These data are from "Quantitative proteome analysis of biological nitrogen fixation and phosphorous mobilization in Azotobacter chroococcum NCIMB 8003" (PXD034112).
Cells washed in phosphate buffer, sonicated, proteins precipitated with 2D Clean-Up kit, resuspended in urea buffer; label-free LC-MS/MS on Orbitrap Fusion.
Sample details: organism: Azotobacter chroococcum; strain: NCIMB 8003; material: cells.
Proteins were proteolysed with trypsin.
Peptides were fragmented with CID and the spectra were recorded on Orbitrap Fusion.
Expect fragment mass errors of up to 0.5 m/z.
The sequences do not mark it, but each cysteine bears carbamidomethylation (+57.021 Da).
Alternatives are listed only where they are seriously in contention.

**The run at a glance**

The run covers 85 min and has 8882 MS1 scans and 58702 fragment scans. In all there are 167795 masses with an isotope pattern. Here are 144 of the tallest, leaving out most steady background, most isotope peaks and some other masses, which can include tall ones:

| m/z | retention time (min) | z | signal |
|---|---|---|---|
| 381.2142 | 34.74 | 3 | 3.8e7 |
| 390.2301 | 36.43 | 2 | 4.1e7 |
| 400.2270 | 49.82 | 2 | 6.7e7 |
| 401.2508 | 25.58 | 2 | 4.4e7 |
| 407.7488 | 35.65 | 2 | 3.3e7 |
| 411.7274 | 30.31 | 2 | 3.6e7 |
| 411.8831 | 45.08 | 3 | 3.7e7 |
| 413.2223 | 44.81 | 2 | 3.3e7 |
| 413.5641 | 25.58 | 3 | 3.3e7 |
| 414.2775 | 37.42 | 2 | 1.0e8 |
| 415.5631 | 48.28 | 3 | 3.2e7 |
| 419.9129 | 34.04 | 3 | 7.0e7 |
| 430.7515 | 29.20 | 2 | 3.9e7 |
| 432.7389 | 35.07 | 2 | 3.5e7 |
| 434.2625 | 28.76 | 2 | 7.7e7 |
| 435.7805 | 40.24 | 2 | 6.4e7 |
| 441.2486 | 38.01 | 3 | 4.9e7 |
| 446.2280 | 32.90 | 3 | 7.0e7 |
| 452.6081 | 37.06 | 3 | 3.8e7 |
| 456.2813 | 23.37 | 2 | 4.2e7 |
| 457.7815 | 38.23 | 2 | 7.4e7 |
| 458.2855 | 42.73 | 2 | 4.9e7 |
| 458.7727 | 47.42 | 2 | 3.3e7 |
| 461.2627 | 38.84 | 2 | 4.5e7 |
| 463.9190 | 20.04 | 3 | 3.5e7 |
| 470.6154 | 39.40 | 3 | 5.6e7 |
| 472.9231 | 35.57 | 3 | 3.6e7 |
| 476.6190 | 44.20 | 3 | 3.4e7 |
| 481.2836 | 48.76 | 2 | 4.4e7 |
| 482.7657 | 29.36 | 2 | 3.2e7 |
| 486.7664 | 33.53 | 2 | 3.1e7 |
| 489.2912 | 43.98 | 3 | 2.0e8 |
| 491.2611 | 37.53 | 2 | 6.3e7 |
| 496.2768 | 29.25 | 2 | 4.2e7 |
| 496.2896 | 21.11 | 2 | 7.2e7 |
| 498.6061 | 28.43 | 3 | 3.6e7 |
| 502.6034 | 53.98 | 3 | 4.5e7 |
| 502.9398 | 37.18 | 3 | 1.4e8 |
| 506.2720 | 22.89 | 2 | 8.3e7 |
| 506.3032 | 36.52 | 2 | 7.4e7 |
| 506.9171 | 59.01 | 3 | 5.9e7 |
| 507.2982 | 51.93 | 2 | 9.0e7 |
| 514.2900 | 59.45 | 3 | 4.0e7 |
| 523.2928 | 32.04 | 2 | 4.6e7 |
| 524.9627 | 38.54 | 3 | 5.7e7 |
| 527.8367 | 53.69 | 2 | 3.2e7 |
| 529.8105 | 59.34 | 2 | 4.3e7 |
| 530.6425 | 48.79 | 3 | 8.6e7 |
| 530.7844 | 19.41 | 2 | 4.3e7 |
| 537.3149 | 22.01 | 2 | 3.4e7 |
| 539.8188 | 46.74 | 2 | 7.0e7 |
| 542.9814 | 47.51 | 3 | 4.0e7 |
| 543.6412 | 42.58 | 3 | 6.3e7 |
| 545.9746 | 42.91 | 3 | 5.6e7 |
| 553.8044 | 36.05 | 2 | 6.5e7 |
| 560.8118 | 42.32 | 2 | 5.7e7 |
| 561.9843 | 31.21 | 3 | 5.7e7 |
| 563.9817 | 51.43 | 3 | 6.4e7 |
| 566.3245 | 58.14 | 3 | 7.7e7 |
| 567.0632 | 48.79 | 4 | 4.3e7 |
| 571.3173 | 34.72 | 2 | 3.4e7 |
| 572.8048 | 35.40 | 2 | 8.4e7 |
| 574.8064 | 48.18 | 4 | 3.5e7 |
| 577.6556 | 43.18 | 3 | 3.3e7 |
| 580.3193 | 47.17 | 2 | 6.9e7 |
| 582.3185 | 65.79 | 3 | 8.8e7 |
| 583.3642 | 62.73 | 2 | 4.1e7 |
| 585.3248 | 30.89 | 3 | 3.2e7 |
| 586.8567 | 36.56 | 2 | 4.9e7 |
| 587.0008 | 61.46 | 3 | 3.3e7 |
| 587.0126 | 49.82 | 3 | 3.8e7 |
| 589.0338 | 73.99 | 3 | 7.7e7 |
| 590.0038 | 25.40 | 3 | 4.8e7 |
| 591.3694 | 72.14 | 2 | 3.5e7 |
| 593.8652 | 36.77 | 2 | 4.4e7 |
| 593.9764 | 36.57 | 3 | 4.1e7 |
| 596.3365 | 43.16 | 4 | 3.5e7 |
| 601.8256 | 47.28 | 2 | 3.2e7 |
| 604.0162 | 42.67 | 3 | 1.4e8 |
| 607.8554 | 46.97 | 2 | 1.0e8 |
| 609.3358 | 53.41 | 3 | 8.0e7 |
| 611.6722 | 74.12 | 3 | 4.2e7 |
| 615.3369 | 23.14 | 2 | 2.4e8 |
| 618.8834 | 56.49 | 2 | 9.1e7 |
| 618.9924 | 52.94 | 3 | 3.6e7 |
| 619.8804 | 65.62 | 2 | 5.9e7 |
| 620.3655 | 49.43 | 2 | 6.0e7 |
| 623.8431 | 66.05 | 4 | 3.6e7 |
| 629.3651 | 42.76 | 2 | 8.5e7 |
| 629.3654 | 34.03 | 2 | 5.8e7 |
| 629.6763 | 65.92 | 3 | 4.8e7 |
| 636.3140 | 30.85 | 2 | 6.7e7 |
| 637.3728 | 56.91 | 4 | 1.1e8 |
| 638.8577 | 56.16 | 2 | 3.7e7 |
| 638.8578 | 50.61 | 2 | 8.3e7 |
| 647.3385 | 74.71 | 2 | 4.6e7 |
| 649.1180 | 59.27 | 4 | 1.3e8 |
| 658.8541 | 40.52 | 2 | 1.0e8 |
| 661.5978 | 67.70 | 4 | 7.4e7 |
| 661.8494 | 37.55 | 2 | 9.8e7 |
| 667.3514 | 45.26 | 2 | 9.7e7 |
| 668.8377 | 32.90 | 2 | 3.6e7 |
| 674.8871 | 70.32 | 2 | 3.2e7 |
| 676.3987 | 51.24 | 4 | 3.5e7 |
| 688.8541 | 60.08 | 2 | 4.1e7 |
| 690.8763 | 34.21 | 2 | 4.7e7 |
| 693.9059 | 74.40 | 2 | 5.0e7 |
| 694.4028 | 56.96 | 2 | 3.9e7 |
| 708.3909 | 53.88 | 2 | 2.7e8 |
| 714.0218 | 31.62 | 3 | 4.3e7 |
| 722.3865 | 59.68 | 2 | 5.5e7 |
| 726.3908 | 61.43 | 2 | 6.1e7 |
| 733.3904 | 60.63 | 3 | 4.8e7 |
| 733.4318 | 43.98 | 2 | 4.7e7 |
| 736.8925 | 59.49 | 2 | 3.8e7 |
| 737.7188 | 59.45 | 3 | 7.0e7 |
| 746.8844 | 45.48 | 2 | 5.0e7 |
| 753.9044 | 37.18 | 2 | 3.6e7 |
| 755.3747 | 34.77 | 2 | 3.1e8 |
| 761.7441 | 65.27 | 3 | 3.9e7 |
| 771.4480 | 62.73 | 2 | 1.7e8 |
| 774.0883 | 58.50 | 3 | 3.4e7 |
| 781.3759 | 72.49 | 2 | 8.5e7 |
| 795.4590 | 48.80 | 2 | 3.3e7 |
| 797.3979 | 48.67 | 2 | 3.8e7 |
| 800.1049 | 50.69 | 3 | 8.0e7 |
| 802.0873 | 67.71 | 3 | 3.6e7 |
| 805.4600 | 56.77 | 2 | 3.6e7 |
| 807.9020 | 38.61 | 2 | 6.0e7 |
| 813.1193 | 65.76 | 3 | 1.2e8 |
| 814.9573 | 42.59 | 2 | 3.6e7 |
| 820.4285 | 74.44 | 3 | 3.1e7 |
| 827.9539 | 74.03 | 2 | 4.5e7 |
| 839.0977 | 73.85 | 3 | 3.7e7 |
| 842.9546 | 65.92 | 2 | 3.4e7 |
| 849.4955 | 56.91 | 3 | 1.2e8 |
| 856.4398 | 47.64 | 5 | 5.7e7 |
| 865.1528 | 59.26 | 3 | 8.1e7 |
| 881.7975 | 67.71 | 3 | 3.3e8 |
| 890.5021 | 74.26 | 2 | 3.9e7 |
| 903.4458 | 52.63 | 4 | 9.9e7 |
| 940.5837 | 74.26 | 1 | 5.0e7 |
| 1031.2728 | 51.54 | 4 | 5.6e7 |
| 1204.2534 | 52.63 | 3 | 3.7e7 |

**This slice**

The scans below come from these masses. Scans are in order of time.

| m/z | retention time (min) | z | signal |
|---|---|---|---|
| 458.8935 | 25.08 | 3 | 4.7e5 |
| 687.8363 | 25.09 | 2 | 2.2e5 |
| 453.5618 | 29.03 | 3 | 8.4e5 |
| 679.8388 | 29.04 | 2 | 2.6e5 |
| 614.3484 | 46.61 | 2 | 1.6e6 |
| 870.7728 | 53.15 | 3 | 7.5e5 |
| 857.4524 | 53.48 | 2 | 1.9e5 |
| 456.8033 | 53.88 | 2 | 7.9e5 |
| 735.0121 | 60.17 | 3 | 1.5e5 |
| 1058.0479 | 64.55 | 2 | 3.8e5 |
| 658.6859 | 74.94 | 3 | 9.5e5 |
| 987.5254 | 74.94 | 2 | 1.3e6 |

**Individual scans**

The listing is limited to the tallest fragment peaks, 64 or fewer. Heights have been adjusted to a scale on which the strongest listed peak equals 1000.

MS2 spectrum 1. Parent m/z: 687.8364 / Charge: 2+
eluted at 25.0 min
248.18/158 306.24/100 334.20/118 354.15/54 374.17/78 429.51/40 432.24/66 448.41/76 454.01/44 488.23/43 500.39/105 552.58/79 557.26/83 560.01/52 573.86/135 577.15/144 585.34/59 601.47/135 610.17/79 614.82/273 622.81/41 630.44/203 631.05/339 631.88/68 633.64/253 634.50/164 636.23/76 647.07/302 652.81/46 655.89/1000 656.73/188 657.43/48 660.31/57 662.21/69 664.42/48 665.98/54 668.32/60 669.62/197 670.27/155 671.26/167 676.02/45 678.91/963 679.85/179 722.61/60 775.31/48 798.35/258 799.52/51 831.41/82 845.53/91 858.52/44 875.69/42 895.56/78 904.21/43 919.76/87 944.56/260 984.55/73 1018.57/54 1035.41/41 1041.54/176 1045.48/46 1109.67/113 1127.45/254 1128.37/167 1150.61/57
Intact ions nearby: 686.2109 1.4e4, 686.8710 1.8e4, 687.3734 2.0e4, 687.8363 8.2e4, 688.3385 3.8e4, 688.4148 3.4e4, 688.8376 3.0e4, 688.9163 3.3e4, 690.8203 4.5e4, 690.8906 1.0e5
Best match: M[Oxidation]WGADGKLHDTK (99%)
Ions assigned: y2 = 248.18, a2 = 306.24, b2 = 334.20, y4 = 500.39, b5 = 577.15, parent-H2O++ = 678.91, y7 = 798.35, y7 iso1 = 799.52, b8-NH3 = 858.52, y8-H2O = 895.56, y10 = 1041.54, b10 = 1127.45, b10 iso1 = 1128.37

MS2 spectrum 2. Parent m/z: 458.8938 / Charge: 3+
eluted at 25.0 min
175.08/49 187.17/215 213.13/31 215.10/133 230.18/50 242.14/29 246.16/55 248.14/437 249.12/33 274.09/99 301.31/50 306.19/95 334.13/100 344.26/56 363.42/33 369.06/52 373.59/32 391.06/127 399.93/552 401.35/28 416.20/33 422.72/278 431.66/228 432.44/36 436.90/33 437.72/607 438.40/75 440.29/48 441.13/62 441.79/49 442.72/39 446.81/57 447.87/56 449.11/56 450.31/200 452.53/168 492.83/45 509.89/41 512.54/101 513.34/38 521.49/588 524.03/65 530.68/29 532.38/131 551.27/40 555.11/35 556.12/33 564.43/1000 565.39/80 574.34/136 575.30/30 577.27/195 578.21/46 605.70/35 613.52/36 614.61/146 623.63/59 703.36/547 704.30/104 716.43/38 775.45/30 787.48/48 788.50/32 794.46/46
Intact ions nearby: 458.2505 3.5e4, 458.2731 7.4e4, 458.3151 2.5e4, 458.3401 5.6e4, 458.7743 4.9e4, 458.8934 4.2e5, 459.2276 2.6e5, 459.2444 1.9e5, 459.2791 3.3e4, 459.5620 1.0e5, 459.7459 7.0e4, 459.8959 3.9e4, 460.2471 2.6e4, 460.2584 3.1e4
The same neutral mass as scan 1, at another charge and at about the same time. The peaks in common include scan 1's b2, b5 and y2.
Best match: M[Oxidation]WGADGKLHDTK (99%)
Ions assigned: y2-H2O = 230.18, y2 = 248.14, a2 = 306.19, b2 = 334.13, b3 = 391.06, y7++ = 399.93, y9++ = 492.83, y10++ = 521.49, b10++ = 564.43, b5 = 577.27, b5 iso1 = 578.21, y11++ or b11++ = 614.61

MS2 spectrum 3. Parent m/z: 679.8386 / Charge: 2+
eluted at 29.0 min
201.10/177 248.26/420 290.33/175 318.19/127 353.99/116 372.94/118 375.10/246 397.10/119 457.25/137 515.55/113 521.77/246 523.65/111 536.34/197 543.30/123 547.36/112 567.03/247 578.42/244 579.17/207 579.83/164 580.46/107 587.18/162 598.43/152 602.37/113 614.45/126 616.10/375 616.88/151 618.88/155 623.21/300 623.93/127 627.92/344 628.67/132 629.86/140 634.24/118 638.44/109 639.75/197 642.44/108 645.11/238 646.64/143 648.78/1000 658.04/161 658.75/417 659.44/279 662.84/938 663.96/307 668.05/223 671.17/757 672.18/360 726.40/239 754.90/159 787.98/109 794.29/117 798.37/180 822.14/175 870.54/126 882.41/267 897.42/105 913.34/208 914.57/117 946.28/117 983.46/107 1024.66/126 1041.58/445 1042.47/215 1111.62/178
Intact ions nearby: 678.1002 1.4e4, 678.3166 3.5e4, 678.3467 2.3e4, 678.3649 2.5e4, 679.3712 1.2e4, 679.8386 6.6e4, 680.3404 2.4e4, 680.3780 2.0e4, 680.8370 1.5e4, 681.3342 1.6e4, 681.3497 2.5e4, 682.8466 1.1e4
Against scan 1, this peptide measures about 16.00 Da lighter. Shared peaks include scan 1's y2, y7 and y10. Moved by the same mass: scan 1's b2 to 318.19, b10 to 1111.62.
Best match: MWGADGKLHDTK (99%)
Ions assigned: y2 = 248.26, b2 = 318.19, b3 = 375.10, y8++ = 457.25, b5-H2O = 543.30, y11++ = 614.45, parent-H2O++ = 671.17, y7 = 798.37, y8 = 913.34, y10 = 1041.58, y10 iso1 = 1042.47, b10 = 1111.62

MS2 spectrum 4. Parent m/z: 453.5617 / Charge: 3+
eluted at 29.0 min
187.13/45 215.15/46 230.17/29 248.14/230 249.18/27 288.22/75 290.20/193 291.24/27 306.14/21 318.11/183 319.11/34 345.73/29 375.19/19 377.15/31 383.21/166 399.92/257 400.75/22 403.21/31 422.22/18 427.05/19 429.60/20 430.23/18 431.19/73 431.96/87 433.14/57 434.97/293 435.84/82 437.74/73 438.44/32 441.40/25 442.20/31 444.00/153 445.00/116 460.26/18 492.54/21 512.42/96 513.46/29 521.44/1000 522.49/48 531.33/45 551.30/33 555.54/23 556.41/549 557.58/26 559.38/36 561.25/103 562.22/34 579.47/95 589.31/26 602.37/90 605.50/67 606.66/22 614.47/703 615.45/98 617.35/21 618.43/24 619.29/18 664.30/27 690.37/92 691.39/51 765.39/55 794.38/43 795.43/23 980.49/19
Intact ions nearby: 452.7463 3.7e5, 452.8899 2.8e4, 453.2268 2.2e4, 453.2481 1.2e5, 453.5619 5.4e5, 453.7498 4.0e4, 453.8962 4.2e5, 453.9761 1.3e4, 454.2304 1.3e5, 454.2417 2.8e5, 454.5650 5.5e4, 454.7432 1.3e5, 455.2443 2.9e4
Same neutral mass as scan 3, in a different charge state and at about the same time. Shared peaks include scan 3's b2, b3, y2 and y11++.
Best match: MWGADGKLHDTK (99%)
Ions assigned: y2-H2O = 230.17, y2 = 248.14, a2 = 290.20, b2 = 318.11, b3 = 375.19, y7++ = 399.92, y10-H2O++ = 512.42, y10++ = 521.44, b10++ = 556.41, b5 = 561.25, b5 iso1 = 562.22, y11++ = 614.47

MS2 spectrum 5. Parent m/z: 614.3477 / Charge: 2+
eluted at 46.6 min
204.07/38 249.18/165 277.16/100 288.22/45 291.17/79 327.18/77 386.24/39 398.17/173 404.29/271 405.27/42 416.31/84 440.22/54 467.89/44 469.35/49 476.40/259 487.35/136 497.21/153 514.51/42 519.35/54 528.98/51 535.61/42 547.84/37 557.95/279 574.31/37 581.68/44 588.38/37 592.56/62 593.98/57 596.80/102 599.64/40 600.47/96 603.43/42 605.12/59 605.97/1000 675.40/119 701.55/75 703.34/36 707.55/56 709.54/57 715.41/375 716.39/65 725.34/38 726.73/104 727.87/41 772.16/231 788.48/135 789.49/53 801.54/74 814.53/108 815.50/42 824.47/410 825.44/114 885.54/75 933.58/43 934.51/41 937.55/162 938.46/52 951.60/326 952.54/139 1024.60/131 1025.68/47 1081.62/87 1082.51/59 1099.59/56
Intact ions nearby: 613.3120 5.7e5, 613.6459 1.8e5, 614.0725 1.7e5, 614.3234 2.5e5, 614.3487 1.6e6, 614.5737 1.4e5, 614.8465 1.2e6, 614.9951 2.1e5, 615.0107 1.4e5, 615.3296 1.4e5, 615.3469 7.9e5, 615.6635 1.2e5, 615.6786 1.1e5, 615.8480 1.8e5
Best match: LYYLRDLSGK (99%)
Ions assigned: y2 = 204.07, a2 = 249.18, b2 = 277.16, y3 = 291.17, y4-H2O = 386.24, y4 = 404.29, y4 iso1 = 405.27, b3 = 440.22, y8++ = 476.40, y5 = 519.35, y9++ = 557.95, y6 = 675.40, b5 = 709.54, y7 = 788.48, y7 iso1 = 789.49, b6 = 824.47, b6 iso1 = 825.44, y8-H2O = 933.58, b7 = 937.55, b7 iso1 = 938.46, y8 = 951.60, y8 iso1 = 952.54, b8 = 1024.60, b8 iso1 = 1025.68, b9 = 1081.62, b9 iso1 = 1082.51

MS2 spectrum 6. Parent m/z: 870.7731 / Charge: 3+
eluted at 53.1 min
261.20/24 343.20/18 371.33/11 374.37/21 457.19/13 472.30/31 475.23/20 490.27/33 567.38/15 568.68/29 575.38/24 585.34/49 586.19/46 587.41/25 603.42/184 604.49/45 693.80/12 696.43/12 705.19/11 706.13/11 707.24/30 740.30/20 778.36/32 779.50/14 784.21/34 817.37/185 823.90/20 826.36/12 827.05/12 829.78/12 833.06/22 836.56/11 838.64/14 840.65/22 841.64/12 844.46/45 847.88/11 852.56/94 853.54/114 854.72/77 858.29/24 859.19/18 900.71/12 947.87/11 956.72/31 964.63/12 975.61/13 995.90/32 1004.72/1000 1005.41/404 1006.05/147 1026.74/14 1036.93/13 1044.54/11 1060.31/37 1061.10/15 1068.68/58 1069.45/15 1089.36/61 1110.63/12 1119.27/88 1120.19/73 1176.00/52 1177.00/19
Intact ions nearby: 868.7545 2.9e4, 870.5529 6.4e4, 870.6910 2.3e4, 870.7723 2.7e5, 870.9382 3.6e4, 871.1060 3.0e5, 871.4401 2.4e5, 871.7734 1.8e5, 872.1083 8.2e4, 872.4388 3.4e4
Best match: IFITQPGTPSAETCIAYCKPAER (90%)
Ions assigned: b2 = 261.20, b3 = 374.37, y4 = 472.30, a5 = 575.38, b5-H2O = 585.34, b5 = 603.42, b5 iso1 = 604.49, y21+++ = 784.21, b16++ = 844.46, b8 = 858.29, y18++ = 1004.72, b18++ = 1006.05, y19++ = 1068.68, y20++ = 1119.27

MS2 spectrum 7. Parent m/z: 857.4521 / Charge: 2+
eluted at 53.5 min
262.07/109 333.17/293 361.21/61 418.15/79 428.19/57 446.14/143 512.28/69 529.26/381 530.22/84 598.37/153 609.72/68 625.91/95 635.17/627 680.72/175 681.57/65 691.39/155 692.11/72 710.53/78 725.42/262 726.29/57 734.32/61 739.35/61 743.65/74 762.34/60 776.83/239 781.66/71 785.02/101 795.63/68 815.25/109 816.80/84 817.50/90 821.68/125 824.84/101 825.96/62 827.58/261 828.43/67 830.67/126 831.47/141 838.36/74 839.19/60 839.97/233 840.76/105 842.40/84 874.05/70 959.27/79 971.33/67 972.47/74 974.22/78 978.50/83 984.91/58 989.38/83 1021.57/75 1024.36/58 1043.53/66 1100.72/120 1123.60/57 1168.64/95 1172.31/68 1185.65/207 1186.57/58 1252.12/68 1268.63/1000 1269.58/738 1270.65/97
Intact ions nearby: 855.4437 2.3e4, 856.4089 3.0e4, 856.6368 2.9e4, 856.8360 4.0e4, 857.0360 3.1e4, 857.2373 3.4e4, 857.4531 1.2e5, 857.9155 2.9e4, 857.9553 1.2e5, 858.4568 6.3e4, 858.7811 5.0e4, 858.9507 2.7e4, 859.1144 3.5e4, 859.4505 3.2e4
Best match: FNALPAGSCAPVPASVR (99%)
Ions assigned: b2 = 262.07, b3 = 333.17, y3 = 361.21, a4 = 418.15, b4-H2O = 428.19, b4 = 446.14, y5-NH3 = 512.28, y5 = 529.26, y5 iso1 = 530.22, y13-H2O++ = 625.91, y13++ = 635.17, y14++ = 691.39, y7 = 725.42, y7 iso1 = 726.29, b10-NH3 = 972.47, b10 = 989.38, y10 = 1043.53, y11 = 1100.72, b12 = 1185.65, b12 iso1 = 1186.57, y13 = 1268.63, y13 iso1 = 1269.58

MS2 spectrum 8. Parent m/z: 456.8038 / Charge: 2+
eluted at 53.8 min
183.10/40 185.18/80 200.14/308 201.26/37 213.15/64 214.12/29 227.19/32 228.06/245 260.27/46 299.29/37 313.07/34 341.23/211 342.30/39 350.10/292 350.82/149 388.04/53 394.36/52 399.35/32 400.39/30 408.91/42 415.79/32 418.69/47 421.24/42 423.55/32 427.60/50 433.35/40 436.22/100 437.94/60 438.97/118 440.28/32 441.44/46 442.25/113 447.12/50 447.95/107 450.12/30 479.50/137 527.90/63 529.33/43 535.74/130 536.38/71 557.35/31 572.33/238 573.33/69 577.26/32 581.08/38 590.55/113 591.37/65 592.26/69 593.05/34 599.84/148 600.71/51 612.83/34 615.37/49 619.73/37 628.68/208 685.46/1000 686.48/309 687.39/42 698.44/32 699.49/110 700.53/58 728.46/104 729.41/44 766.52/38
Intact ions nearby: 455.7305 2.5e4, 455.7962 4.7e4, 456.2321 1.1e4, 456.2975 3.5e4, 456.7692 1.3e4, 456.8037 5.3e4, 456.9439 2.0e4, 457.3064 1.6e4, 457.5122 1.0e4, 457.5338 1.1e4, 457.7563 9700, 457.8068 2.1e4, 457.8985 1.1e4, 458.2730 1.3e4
Best match: NILLAQLK (80%); else anything else (20%)
Ions assigned: a2 = 200.14, b2 = 228.06, y2 = 260.27, b3 = 341.23, b4-H2O = 436.22, y4-NH3 = 442.25, parent-H2O++ = 447.95, y5 = 572.33, y5 iso1 = 573.33, y6 = 685.46, y6 iso1 = 686.48, b7 = 766.52

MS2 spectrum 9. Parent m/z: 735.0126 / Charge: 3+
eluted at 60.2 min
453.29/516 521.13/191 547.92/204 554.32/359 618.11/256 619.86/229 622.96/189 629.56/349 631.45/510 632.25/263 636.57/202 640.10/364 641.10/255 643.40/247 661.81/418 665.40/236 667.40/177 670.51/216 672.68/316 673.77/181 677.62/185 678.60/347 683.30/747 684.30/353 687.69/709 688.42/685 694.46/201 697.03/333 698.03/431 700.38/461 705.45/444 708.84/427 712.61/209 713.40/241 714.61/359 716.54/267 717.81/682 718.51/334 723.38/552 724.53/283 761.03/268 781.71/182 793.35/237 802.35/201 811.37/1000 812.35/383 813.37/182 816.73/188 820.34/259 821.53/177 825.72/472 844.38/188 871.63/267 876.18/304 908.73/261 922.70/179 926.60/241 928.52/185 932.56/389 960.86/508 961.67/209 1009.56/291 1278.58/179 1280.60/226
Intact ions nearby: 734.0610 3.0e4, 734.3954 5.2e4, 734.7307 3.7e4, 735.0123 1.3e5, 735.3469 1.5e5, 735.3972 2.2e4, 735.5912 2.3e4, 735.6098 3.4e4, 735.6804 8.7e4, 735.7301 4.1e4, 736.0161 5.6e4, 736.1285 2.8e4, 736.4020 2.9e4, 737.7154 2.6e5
Best match: DAYSFHLTQESLQETYDR (90%)
Ions assigned: y3 = 453.29, y4 = 554.32, y5-H2O = 665.40, y5 = 683.30, y5 iso1 = 684.30, b12++ or y17+++ = 697.03, b13++ = 761.03, y6-H2O = 793.35, y6 = 811.37, y6 iso1 = 812.35, b14++ = 825.72, b15++ = 876.18

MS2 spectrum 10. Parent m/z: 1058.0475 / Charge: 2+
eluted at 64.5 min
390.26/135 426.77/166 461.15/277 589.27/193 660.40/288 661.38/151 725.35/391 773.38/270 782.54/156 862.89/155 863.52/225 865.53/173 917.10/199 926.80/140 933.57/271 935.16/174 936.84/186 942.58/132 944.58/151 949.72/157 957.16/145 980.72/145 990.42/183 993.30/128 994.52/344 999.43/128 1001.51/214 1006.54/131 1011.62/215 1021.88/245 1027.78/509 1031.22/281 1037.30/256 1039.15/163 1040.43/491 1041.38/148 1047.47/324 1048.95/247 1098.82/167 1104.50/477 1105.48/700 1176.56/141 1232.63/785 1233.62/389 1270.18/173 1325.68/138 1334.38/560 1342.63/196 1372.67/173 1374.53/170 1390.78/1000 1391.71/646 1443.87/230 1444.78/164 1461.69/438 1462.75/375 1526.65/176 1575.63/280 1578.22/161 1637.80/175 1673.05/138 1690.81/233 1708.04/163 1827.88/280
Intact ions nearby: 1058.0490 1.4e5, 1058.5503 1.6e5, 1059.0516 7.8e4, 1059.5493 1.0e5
Best match: INVVDIAGTGAGNCLAQATGGR (99%)
Ions assigned: y4 = 390.26, y5 = 461.15, y6 = 589.27, y7 = 660.40, y7 iso1 = 661.38, b7 = 725.35, y8 = 773.38, b8 = 782.54, b9-H2O = 865.53, y9 = 933.57, y20++ = 944.58, b11-NH3 = 994.52, y21++ = 1001.51, b11 = 1011.62, y10 = 1047.47, parent-H2O++ = 1048.95, y11 = 1104.50, y13 = 1232.63, y13 iso1 = 1233.62, b14-NH3 = 1325.68, b14 = 1342.63, y15-H2O = 1372.67, y15 = 1390.78, y15 iso1 = 1391.71, y16 = 1461.69, y16 iso1 = 1462.75, b16 = 1526.65, b17-NH3 = 1637.80

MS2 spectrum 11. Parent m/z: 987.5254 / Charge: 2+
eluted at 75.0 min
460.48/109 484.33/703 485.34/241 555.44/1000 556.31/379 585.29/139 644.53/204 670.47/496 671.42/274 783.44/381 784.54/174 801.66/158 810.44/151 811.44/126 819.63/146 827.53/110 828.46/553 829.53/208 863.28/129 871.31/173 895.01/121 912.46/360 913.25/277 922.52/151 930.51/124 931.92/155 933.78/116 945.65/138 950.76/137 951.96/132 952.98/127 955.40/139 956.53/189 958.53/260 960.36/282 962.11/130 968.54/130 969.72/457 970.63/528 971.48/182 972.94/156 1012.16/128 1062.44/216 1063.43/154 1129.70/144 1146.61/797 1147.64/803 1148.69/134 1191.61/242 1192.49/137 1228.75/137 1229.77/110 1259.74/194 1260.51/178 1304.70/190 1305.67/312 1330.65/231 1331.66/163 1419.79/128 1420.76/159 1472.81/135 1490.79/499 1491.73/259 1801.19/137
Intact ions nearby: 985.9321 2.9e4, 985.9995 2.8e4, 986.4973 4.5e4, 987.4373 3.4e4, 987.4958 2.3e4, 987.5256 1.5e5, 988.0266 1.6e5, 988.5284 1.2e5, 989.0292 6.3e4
Best match: ASGDALEAIYAELDAPIVR (99%)
Ions assigned: y4 = 484.33, y4 iso1 = 485.34, y5 = 555.44, y5 iso1 = 556.31, b7 = 644.53, y6 = 670.47, y6 iso1 = 671.42, y7 = 783.44, y7 iso1 = 784.54, b9-H2O = 810.44, b9 = 828.46, b9 iso1 = 829.53, y8 = 912.46, b11 = 1062.44, b11 iso1 = 1063.43, y10-NH3 = 1129.70, y10 = 1146.61, b12 = 1191.61, b12 iso1 = 1192.49, y11 = 1259.74, b13 = 1304.70, y12 = 1330.65, y12 iso1 = 1331.66, b14 = 1419.79, b15-H2O = 1472.81, b15 = 1490.79, b15 iso1 = 1491.73

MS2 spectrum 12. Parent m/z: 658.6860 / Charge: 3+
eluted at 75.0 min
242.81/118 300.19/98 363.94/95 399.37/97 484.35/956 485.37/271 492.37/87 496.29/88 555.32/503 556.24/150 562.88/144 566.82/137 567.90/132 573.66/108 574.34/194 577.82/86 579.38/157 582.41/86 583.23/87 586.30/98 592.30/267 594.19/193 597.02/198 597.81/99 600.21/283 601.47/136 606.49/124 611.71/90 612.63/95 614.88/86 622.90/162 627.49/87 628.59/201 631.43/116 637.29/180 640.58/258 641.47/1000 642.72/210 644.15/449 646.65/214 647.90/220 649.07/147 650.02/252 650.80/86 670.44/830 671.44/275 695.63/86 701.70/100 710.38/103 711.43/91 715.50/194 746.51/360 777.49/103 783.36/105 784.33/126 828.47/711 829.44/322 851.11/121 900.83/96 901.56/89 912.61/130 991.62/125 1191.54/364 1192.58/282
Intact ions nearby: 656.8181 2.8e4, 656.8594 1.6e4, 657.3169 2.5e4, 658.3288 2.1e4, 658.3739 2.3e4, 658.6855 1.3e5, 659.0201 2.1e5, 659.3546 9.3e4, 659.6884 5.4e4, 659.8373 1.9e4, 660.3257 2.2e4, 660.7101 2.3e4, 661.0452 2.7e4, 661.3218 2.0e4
Same neutral mass as scan 11, at another charge and at about the same time. Recurring here: that scan's b9, b12, y4, y5, y6, y7 and y8.
Best match: ASGDALEAIYAELDAPIVR (99%)
Ions assigned: y4++ = 242.81, y4 = 484.35, y4 iso1 = 485.37, y9++ = 492.37, b10++ = 496.29, y5 = 555.32, y5 iso1 = 556.24, b13-H2O++ or b7 = 644.15, y6 = 670.44, y6 iso1 = 671.44, b14++ = 710.38, y7 = 783.36, b9 = 828.47, b9 iso1 = 829.44, b17++ = 851.11, b18++ = 900.83, y8 = 912.61, b10 = 991.62, b12 = 1191.54, b12 iso1 = 1192.58

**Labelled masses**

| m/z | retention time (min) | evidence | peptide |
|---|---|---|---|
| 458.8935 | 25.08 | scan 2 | M[Oxidation]WGADGKLHDTK |
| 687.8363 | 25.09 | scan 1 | M[Oxidation]WGADGKLHDTK |
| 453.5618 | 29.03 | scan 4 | MWGADGKLHDTK |
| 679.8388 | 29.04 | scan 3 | MWGADGKLHDTK |
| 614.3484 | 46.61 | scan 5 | LYYLRDLSGK |
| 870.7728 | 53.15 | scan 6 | IFITQPGTPSAETCIAYCKPAER |
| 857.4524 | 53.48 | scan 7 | FNALPAGSCAPVPASVR |
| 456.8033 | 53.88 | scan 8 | NILLAQLK (uncertain) |
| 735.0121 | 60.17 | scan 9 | DAYSFHLTQESLQETYDR |
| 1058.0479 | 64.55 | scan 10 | INVVDIAGTGAGNCLAQATGGR |
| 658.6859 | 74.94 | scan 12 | ASGDALEAIYAELDAPIVR |
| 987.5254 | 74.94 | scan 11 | ASGDALEAIYAELDAPIVR |